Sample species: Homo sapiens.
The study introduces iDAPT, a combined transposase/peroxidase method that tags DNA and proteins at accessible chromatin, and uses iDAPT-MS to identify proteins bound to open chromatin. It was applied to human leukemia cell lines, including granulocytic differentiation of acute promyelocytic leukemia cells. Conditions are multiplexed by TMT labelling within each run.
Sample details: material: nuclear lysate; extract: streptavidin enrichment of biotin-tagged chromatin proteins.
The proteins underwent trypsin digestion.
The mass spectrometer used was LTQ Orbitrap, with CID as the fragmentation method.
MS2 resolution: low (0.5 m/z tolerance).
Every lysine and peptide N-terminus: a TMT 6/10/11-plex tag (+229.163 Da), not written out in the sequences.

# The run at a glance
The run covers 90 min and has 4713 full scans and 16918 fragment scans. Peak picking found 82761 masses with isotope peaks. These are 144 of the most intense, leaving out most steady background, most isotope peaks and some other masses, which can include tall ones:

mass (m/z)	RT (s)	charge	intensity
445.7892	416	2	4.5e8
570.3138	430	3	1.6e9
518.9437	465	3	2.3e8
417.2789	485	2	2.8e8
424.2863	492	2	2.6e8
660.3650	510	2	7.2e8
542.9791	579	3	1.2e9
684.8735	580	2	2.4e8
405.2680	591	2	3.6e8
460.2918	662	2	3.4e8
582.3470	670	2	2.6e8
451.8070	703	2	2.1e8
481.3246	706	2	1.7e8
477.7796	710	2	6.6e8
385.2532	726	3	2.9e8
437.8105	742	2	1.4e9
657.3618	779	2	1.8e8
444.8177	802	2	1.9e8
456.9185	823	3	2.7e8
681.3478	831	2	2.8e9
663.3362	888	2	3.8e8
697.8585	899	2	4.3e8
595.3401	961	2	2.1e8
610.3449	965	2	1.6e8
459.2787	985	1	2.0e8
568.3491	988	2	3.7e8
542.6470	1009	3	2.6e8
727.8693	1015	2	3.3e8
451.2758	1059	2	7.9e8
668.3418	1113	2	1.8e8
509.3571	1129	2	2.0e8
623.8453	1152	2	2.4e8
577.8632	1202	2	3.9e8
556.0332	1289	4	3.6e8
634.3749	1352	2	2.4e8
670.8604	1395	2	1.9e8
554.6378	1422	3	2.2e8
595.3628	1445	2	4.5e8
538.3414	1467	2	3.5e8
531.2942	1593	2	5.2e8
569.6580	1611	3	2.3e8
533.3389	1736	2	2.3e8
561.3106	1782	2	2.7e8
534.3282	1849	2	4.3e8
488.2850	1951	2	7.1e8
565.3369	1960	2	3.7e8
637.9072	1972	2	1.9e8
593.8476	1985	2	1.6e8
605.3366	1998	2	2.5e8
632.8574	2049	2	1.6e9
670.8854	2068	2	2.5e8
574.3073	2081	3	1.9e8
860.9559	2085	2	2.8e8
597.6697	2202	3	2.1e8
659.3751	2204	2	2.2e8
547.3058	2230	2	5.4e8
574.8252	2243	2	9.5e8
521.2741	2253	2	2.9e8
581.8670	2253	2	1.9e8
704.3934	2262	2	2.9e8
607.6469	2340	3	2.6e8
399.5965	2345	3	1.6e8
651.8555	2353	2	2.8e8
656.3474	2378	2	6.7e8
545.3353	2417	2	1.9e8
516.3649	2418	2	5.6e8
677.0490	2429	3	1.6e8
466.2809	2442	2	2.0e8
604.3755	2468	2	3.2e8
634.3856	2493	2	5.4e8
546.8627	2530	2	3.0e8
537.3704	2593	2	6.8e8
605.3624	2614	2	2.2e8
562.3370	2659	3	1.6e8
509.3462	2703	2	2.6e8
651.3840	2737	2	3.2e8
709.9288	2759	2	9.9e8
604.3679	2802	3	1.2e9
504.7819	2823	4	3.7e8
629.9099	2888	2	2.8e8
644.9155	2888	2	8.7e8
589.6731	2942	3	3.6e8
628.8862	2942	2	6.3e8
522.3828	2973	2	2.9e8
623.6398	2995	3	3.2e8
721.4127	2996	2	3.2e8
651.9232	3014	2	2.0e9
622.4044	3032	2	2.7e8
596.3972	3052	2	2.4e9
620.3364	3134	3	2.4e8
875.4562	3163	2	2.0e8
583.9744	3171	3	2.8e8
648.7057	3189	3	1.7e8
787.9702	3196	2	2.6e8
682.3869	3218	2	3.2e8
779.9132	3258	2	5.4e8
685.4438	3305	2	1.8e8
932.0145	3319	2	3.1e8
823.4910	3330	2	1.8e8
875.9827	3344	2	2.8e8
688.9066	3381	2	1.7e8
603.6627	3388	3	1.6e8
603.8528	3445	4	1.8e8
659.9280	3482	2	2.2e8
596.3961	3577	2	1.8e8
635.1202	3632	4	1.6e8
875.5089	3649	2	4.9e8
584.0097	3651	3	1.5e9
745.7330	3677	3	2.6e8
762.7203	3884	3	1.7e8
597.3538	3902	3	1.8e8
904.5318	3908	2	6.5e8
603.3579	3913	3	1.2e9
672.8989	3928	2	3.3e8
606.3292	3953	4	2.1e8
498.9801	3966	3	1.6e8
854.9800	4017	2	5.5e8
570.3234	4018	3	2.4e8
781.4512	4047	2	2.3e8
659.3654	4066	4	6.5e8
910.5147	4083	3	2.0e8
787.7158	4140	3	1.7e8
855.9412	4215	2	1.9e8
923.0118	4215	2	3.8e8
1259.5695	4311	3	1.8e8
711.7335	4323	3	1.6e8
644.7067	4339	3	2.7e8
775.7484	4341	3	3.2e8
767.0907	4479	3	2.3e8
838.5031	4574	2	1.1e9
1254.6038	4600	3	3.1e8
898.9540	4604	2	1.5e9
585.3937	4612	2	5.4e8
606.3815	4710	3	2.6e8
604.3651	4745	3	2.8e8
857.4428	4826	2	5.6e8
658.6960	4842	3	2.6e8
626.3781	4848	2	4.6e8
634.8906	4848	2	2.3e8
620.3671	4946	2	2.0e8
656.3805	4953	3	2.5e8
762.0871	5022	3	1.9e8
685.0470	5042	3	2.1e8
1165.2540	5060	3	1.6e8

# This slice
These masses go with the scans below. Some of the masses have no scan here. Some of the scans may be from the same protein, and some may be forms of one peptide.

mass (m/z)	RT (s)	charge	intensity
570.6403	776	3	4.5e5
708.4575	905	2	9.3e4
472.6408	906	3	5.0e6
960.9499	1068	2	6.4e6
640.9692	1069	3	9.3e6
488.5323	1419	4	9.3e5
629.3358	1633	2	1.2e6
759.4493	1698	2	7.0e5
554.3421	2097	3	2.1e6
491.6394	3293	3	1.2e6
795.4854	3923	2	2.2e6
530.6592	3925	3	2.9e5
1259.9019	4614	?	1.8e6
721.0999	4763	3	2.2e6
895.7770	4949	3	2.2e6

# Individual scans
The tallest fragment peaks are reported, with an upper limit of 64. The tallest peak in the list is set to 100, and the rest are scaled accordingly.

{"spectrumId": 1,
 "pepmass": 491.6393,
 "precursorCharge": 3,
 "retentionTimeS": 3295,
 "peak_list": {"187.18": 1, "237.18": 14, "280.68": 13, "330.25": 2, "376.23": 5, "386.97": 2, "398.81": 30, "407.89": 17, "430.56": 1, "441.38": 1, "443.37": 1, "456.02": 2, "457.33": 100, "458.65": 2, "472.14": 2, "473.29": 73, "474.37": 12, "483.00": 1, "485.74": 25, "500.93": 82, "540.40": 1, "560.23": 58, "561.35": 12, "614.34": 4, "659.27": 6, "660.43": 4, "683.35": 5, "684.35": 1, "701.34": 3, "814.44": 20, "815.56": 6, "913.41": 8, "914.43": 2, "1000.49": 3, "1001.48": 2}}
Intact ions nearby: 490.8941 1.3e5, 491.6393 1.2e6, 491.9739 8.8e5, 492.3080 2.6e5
Labelled peaks: 376.23 -> y1 +K | 473.29 -> y2 +P | 237.18 -> y2(2+) | 560.23 -> y3 +S | 280.68 -> y3(2+) | 659.27 -> y4 +V | 330.25 -> y4(2+) | 614.34 -> b4 | 701.34 -> b5 +S | 814.44 -> b6 +L | 407.89 -> b6(2+) | 913.41 -> b7 +V | 457.33 -> b7(2+) | 1000.49 -> b8 +S | 500.93 -> b8(2+) | 683.35 -> b5-18 | 398.81 -> b6-18(2+) | 485.74 -> precursor-18(3+) | 474.37 -> y2 iso1 | 561.35 -> y3 iso1 | 684.35 -> b5-18 iso1 | 815.56 -> b6 iso1 | 914.43 -> b7 iso1 | 1001.48 -> b8 iso1
Possible identities:
* GDIVSLVSPK (almost certain)

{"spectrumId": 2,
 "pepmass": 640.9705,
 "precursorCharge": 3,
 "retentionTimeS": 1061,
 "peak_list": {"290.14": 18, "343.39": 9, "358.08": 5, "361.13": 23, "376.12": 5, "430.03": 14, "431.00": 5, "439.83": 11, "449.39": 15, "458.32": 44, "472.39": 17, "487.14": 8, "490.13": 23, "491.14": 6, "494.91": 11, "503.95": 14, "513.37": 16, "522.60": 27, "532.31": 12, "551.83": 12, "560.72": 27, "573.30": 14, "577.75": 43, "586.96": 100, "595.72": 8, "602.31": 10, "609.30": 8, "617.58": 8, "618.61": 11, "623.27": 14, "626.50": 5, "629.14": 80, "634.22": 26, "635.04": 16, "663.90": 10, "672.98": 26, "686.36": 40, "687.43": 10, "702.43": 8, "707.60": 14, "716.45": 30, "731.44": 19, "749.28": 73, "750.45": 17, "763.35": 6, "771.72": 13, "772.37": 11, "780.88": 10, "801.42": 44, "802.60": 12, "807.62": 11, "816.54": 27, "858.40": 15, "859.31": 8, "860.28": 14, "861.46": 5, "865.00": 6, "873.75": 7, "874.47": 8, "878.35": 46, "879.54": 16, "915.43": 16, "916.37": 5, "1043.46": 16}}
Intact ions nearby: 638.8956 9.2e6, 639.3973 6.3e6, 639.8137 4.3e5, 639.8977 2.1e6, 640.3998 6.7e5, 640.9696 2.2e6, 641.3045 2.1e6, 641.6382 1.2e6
Labelled peaks: 290.14 -> y2 +DR | 361.13 -> y3 +A | 490.13 -> y4 +E | 634.22 -> y6 +GS | 749.28 -> y7 +D | 878.35 -> y8 +E | 439.83 -> y8(2+) | 503.95 -> y9(2+) +Q | 532.31 -> y10(2+) +G | 560.72 -> y11(2+) +G | 472.39 -> b2 +LE | 573.30 -> b3 +T | 686.36 -> b4 +L | 801.42 -> b5 +D | 858.40 -> b6 +G | 915.43 -> b7 +G | 458.32 -> b7(2+) | 1043.46 -> b8 +Q | 586.96 -> b9(2+) +E | 672.98 -> b11(2+) +DG | 816.54 -> b14(2+) +SEA | 873.75 -> b15(2+) +D | 609.30 -> y12-18(2+) | 513.37 -> b8-18(2+) | 577.75 -> b9-18(2+) | 663.90 -> b11-18(2+) | 865.00 -> b15-18(2+) | 716.45 -> b12(2+) or y14-18(2+) | 780.88 -> b13(2+) or y15-18(2+) | 491.14 -> y4 iso1 | 687.43 -> b4 iso1 | 750.45 -> y7 iso1 | 802.60 -> b5 iso1 | 859.31 -> b6 iso1 | 879.54 -> y8 iso1 | 916.37 -> b7 iso1
Possible identities:
* LETLDGGQEDGSEADR (almost certain)

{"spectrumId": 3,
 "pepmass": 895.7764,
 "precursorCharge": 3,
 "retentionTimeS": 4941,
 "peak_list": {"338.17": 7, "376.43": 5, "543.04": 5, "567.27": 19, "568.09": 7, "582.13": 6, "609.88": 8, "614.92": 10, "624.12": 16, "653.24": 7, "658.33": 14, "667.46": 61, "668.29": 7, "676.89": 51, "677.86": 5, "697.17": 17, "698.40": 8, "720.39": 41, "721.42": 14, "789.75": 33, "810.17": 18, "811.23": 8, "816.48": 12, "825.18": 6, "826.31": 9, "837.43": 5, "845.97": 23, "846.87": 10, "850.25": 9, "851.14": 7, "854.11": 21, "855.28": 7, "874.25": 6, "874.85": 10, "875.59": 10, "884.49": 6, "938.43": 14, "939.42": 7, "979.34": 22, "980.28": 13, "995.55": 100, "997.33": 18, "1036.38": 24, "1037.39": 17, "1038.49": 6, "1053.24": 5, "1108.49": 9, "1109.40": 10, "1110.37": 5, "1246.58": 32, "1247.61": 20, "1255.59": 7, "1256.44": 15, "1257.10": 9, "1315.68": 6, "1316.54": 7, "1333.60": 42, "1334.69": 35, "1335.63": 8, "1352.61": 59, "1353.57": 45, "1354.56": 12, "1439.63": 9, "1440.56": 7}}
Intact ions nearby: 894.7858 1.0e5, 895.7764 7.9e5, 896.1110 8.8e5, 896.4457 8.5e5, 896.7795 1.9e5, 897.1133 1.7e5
Labelled peaks: 338.17 -> y2 +YR | 582.13 -> y4 +ED | 697.17 -> y5 +D | 810.17 -> y6 +L | 1108.49 -> y9 +LGQ | 1255.59 -> y10 +F | 1352.61 -> y11 +P | 676.89 -> y11(2+) | 1439.63 -> y12 +S | 720.39 -> y12(2+) | 854.11 -> y15(2+) +GPL | 850.25 -> b5 | 979.34 -> b6 +E | 1036.38 -> b7 +G | 567.27 -> b8(2+) +P | 1246.58 -> b9 +L | 1333.60 -> b10 +S | 667.46 -> b10(2+) | 789.75 -> b12(2+) +PF | 845.97 -> b13(2+) +L | 874.85 -> b14(2+) +G | 1256.44 -> b20(2+) | 816.48 -> y14-18(2+) | 1315.68 -> b10-18 | 1316.54 -> b10-17 | 658.33 -> b10-18(2+) | 938.43 -> y7 or b15(2+) | 811.23 -> y6 iso1 | 980.28 -> b6 iso1 | 1037.39 -> b7 iso1 | 1247.61 -> b9 iso1 | 1334.69 -> b10 iso1 | 1353.57 -> y11 iso1 | 1440.56 -> y12 iso1
Possible identities:
* YISQEEGPLSPFLGQLDEDYR (almost certain)

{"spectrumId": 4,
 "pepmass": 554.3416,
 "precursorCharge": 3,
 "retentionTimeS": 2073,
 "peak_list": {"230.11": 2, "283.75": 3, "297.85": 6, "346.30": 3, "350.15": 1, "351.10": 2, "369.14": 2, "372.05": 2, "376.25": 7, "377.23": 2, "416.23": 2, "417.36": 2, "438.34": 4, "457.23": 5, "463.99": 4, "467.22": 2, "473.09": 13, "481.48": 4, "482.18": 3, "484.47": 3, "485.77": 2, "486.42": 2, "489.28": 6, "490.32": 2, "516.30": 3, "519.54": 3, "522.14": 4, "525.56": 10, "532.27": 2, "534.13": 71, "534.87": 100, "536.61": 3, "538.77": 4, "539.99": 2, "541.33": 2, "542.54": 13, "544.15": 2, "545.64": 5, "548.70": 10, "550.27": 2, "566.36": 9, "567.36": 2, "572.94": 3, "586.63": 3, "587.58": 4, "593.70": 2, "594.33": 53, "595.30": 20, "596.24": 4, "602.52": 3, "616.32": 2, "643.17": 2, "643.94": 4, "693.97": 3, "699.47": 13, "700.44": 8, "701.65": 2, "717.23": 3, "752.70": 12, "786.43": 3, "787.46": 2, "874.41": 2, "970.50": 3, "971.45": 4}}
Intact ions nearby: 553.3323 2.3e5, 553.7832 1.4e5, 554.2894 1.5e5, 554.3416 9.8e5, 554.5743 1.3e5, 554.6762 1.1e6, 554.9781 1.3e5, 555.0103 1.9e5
Labelled peaks: 376.25 -> y1 +K | 489.28 -> y2 +L | 602.52 -> y3 +L | 699.47 -> y4 +P | 786.43 -> y5 +S | 970.50 -> y7 +PS | 534.13 -> y8(2+) +P | 457.23 -> b3 +GLG | 594.33 -> b4 +H | 438.34 -> b7(2+) +PPS | 525.56 -> y8-18(2+) | 566.36 -> a4 | 473.09 -> b8-18(2+) or b8-17(2+) | 548.70 -> precursor-18(3+) | 377.23 -> y1 iso1 | 490.32 -> y2 iso1 | 595.30 -> b4 iso1 | 700.44 -> y4 iso1
Possible identities:
* GLGHPPSSPLLK (almost certain)

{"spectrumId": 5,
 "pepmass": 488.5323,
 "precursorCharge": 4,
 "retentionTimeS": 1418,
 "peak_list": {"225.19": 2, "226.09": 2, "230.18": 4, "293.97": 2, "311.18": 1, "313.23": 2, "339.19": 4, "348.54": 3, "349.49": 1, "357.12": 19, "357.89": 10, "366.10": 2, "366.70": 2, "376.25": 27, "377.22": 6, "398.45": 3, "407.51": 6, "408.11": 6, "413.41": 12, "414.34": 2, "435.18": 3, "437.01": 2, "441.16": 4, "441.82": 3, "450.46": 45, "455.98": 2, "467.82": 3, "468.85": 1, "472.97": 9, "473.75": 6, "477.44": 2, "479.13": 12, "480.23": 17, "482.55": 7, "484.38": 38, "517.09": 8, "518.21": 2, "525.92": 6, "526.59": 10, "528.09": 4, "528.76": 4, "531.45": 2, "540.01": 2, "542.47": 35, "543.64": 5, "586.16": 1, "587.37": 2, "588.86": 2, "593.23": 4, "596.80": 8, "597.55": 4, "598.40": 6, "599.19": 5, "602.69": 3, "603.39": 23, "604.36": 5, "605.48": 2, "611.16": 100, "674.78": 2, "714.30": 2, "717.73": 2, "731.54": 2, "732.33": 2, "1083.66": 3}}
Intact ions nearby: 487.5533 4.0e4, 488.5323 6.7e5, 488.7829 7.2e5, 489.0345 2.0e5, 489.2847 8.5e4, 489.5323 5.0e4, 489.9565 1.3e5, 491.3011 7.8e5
Labelled peaks: 376.25 -> y1 +K | 603.39 -> y3 +NL | 540.01 -> y7(2+) | 479.13 -> y10(3+) +PQM | 517.09 -> b2 +MR | 1083.66 -> b7 | 542.47 -> b7(2+) | 611.16 -> b8(2+) +H | 450.46 -> b9(3+) +Q | 596.80 -> y8-17(2+) or y8-18(2+) | 484.38 -> precursor-18(4+) | 377.22 -> y1 iso1 | 518.21 -> b2 iso1 | 604.36 -> y3 iso1
Possible identities:
* MRPQMPIHQNLK (almost certain)

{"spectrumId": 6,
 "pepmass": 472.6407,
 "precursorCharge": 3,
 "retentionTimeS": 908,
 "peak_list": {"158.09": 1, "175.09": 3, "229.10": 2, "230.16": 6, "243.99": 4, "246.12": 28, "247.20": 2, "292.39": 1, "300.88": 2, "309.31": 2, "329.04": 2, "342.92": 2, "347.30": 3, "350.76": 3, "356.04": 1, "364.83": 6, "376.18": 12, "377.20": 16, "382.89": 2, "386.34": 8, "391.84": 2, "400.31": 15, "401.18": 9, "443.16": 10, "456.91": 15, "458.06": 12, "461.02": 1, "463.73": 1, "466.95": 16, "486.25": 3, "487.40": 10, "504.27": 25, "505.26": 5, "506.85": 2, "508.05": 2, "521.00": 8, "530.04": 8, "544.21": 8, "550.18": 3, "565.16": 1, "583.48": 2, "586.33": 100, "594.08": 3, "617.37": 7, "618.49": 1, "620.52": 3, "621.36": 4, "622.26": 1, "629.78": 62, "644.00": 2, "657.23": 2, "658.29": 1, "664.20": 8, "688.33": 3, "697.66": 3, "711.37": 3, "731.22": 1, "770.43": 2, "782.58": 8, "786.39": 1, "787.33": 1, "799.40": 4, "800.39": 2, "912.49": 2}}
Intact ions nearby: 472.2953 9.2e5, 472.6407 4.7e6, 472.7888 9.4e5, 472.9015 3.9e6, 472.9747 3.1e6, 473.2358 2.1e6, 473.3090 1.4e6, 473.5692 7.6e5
Labelled peaks: 376.18 -> y1 +K | 504.27 -> y2 +Q | 617.37 -> y3 +I | 688.33 -> y4 +A | 386.34 -> b1 +R | 364.83 -> b4(2+) +LTQ | 799.40 -> b5 +A | 400.31 -> b5(2+) | 912.49 -> b6 +I | 456.91 -> b6(2+) | 521.00 -> b7(2+) +Q | 486.25 -> y2-18 | 711.37 -> b4-17 | 466.95 -> precursor-18(3+) | 505.26 -> y2 iso1 | 618.49 -> y3 iso1 | 800.39 -> b5 iso1
Possible identities:
* RLTQAIQK (almost certain)

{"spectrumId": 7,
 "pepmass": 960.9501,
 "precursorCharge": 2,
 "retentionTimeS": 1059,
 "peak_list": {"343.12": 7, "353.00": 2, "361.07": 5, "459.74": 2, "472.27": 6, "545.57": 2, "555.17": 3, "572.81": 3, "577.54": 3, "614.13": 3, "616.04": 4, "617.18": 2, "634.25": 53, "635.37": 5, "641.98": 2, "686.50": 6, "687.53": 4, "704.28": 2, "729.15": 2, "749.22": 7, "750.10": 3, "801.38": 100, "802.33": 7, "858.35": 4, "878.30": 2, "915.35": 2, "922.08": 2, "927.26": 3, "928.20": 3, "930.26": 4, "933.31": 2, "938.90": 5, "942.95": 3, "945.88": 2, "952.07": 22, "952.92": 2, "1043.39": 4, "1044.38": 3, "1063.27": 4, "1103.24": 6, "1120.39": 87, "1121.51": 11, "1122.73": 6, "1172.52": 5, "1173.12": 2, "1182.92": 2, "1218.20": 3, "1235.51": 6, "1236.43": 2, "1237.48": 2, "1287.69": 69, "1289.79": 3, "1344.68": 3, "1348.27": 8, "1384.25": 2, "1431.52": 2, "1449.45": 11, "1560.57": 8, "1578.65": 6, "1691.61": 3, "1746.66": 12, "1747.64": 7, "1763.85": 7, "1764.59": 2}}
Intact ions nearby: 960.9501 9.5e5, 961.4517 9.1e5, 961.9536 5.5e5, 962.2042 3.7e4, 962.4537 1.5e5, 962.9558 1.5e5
Same neutral mass as scan 2, in a different charge state and at about the same time. Recurring here: that scan's b5, b6, b7, b8, y3, y6, y7 and y8.
Labelled peaks: 361.07 -> y3 +ADR | 634.25 -> y6 +GSE | 749.22 -> y7 +D | 878.30 -> y8 +E | 1063.27 -> y10 +GQ | 1120.39 -> y11 +G | 1235.51 -> y12 +D | 1449.45 -> y14 +TL | 1578.65 -> y15 +E | 472.27 -> b2 +LE | 686.50 -> b4 +TL | 801.38 -> b5 +D | 858.35 -> b6 +G | 915.35 -> b7 +G | 1043.39 -> b8 +Q | 1172.52 -> b9 +E | 1287.69 -> b10 +D | 1344.68 -> b11 +G | 1560.57 -> b13 +SE | 1746.66 -> b15 +AD | 555.17 -> b3-18 | 952.07 -> precursor-18(2+) | 635.37 -> y6 iso1 | 687.53 -> b4 iso1 | 750.10 -> y7 iso1 | 802.33 -> b5 iso1 | 1044.38 -> b8 iso1 | 1121.51 -> y11 iso1 | 1236.43 -> y12 iso1 | 1747.64 -> b15 iso1
Possible identities:
* LETLDGGQEDGSEADR (almost certain)

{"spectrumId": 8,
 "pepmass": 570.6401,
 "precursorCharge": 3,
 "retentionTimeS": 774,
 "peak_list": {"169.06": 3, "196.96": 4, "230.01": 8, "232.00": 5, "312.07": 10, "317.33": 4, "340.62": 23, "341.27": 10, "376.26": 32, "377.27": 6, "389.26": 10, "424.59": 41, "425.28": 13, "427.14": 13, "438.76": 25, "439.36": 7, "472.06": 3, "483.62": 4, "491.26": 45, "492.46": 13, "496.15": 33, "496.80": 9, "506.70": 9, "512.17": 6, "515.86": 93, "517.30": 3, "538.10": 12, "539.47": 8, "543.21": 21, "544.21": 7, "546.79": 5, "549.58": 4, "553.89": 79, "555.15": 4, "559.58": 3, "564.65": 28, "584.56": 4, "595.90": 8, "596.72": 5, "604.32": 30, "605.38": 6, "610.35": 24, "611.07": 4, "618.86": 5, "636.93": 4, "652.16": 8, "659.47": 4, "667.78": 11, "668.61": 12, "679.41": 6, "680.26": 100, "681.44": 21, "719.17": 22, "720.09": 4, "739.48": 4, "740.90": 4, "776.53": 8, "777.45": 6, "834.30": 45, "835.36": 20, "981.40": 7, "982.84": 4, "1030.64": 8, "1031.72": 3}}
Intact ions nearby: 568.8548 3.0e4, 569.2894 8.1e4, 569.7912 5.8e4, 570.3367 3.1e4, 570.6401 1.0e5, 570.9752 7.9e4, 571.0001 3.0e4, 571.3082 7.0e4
Labelled peaks: 376.26 -> y1 +K | 491.26 -> y2 +D | 604.32 -> y3 +I | 834.30 -> y5 +DD | 515.86 -> y7(2+) +PV | 543.21 -> b3 +SPE | 680.26 -> b4 +H | 340.62 -> b4(2+) | 389.26 -> b5(2+) +P | 438.76 -> b6(2+) +V | 496.15 -> b7(2+) +D | 553.89 -> b8(2+) +D | 610.35 -> b9(2+) +I | 667.78 -> b10(2+) +D | 506.70 -> y7-18(2+) | 564.65 -> precursor-18(3+) | 377.27 -> y1 iso1 | 544.21 -> b3 iso1 | 605.38 -> y3 iso1 | 681.44 -> b4 iso1 | 835.36 -> y5 iso1
Possible identities:
* SPEHPVDDIDK (almost certain)

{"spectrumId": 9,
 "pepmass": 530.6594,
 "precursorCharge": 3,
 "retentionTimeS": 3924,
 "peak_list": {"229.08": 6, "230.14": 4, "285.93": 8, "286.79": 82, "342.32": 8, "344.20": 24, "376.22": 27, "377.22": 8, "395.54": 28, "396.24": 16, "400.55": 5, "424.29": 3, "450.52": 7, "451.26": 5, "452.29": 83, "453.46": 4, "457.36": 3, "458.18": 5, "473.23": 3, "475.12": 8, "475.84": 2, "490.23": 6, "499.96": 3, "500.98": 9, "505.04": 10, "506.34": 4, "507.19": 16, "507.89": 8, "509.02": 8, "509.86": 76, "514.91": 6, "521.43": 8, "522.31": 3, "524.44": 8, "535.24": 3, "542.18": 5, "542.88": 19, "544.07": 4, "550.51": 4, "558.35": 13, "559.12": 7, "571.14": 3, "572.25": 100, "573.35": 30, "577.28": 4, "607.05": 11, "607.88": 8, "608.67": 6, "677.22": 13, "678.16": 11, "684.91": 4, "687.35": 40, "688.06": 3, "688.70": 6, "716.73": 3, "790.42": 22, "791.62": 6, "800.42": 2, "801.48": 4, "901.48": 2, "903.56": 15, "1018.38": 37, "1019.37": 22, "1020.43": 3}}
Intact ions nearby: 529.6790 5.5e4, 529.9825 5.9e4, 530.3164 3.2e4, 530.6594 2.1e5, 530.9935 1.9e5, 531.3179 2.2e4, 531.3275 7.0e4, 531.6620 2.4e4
Labelled peaks: 376.22 -> y1 +K | 475.12 -> y2 +V | 572.25 -> y3 +P | 286.79 -> y3(2+) | 687.35 -> y4 +D | 800.42 -> y5 +L | 473.23 -> b3 +AAT | 677.22 -> b5 +GF | 790.42 -> b6 +L | 395.54 -> b6(2+) | 903.56 -> b7 +L | 452.29 -> b7(2+) | 1018.38 -> b8 +D | 509.86 -> b8(2+) | 558.35 -> b9(2+) +P | 500.98 -> b8-18(2+) | 344.20 -> a2 or y4(2+) | 377.22 -> y1 iso1 | 573.35 -> y3 iso1 | 1019.37 -> b8 iso1
Possible identities:
* AATGFLLDPVK (almost certain)

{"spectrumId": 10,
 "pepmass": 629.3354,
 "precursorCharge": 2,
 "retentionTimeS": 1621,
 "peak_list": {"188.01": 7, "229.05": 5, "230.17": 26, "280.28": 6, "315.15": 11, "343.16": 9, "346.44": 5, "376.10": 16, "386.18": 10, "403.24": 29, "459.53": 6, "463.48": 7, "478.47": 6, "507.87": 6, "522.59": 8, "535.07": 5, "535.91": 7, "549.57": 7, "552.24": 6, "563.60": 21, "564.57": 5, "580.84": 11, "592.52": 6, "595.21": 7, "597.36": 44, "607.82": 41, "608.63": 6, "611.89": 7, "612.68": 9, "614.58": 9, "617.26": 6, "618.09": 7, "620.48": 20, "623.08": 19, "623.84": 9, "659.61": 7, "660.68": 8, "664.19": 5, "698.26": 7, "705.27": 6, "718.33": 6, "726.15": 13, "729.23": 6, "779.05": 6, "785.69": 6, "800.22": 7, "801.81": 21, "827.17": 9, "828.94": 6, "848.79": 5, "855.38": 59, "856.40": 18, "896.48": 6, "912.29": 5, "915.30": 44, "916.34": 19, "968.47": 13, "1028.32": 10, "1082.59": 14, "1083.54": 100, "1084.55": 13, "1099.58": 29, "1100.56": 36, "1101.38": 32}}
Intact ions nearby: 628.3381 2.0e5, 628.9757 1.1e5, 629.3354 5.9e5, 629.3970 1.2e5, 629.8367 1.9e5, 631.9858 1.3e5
Labelled peaks: 403.24 -> y3 +IDR | 915.30 -> y7 | 343.16 -> b1 +I | 726.15 -> b4 +GYY | 855.38 -> b5 +E | 968.47 -> b6 +I | 1083.54 -> b7 +D | 386.18 -> y3-17 | 315.15 -> a1 | 620.48 -> precursor-18(2+) | 856.40 -> b5 iso1 | 916.34 -> y7 iso1 | 1084.55 -> b7 iso1
Possible identities:
* IGYYEIDR (more likely than not)

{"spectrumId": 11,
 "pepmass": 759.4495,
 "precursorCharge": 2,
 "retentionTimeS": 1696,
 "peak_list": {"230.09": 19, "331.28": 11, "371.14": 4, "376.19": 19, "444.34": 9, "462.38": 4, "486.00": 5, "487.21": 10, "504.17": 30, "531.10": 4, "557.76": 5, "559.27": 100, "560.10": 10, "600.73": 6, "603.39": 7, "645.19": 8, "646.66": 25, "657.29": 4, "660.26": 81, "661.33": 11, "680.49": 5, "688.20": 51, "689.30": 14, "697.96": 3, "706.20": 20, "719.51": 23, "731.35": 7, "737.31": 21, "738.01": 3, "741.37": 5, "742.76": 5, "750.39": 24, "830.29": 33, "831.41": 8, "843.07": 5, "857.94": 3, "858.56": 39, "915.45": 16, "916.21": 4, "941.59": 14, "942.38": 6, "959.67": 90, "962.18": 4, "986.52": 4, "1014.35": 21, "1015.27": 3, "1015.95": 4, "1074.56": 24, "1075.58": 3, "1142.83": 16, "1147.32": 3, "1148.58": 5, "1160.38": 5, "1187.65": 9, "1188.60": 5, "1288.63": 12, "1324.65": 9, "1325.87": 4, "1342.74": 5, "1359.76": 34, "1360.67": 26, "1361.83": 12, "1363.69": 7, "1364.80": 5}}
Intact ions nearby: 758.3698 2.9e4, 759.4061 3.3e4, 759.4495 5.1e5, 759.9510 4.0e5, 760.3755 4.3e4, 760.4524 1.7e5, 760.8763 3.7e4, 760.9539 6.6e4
Labelled peaks: 376.19 -> y1 +K | 504.17 -> y2 +Q | 603.39 -> y3 +V | 660.26 -> y4 +G | 830.29 -> y6 +AV | 959.67 -> y7 +E | 1074.56 -> y8 +D | 1187.65 -> y9 +L | 331.28 -> b1 +T | 444.34 -> b2 +L | 559.27 -> b3 +D | 688.20 -> b4 +E | 858.56 -> b6 +AV | 915.45 -> b7 +G | 1014.35 -> b8 +V | 487.21 -> y2-17 | 941.59 -> y7-18 | 731.35 -> a5 | 986.52 -> a8 | 750.39 -> precursor-18(2+) | 560.10 -> b3 iso1 | 661.33 -> y4 iso1 | 689.30 -> b4 iso1 | 831.41 -> y6 iso1 | 1015.27 -> b8 iso1 | 1075.58 -> y8 iso1 | 1188.60 -> y9 iso1
Possible identities:
* TLDEAVGVQK (almost certain)

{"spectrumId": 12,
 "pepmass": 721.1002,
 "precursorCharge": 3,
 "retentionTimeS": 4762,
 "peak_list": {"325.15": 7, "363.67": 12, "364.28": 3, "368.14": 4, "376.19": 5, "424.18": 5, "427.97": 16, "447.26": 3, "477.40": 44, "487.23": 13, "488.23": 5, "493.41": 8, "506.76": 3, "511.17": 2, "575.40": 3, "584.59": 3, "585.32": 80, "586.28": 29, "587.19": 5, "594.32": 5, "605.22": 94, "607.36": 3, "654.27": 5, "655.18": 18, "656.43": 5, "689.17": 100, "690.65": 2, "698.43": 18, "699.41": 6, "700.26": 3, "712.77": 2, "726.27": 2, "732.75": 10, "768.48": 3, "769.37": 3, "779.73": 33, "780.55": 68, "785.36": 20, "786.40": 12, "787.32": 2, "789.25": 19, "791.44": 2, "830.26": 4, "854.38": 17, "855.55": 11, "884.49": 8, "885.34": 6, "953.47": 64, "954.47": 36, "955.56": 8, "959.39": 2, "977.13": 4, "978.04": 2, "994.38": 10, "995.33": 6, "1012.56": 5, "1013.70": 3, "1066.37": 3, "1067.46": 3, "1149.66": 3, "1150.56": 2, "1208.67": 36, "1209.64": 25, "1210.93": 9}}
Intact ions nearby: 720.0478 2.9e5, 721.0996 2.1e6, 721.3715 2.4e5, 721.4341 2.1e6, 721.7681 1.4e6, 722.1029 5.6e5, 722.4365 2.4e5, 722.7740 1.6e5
Labelled peaks: 585.32 -> y5 | 698.43 -> y6 +I | 785.36 -> y7 +S | 884.49 -> y8 +V | 1012.56 -> y9 +Q | 506.76 -> y9(2+) | 1208.67 -> y11 +PV | 605.22 -> y11(2+) | 654.27 -> y12(2+) +V | 487.23 -> b3 +GSI | 655.18 -> b5 +PA | 726.27 -> b6 +A | 363.67 -> b6(2+) | 854.38 -> b7 +Q | 427.97 -> b7(2+) | 953.47 -> b8 +V | 477.40 -> b8(2+) | 1149.66 -> b10 +PV | 575.40 -> b10(2+) | 689.17 -> b12(2+) +QV | 732.75 -> b13(2+) +S | 994.38 -> b18(2+) | 768.48 -> y7-17 | 789.25 -> y15(2+) or b14(2+) | 586.28 -> y5 iso1 | 699.41 -> y6 iso1 | 786.40 -> y7 iso1 | 855.55 -> b7 iso1 | 954.47 -> b8 iso1 | 1013.70 -> y9 iso1 | 1150.56 -> b10 iso1 | 1209.64 -> y11 iso1
Possible identities:
* GSIPAAQVPVQVSIPSLIR (almost certain)

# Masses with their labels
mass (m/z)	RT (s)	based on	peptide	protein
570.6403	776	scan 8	SPEHPVDDIDK	BLTP2
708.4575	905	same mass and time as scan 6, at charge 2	RLTQAIQK	MRPS18B
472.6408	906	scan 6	RLTQAIQK	MRPS18B
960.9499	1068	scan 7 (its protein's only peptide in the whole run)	LETLDGGQEDGSEADR	TRPV2 (rests on one peptide)
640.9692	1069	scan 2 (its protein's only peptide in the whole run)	LETLDGGQEDGSEADR	TRPV2 (rests on one peptide)
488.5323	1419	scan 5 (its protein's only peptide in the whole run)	MRPQMPIHQNLK	MTMR1 (rests on one peptide)
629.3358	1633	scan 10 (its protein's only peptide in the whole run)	IGYYEIDR (uncertain)	SIK3, if the peptide is right (rests on one peptide)
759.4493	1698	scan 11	TLDEAVGVQK	BLTP2
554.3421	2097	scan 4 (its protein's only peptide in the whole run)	GLGHPPSSPLLK	WIZ (rests on one peptide)
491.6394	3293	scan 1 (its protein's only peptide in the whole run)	GDIVSLVSPK	IMMP2L (rests on one peptide)
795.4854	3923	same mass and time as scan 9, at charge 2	AATGFLLDPVK	PLEC
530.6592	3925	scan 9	AATGFLLDPVK	PLEC
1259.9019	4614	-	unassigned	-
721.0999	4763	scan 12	GSIPAAQVPVQVSIPSLIR	ZNF318
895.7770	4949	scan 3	YISQEEGPLSPFLGQLDEDYR	ZNF318

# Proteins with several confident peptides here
- Scans 3 and 12: 2 peptides of Zinc finger protein 318 (ZNF318, Q5VUA4). These scans cover residues 205-225 and 854-872 of its 2279 residues.
- Scans 8 and 11: 2 peptides of Bridge-like lipid transfer protein family member 2 (BLTP2, Q14667). These scans cover residues 837-846 and 2094-2104 of its 2235 residues.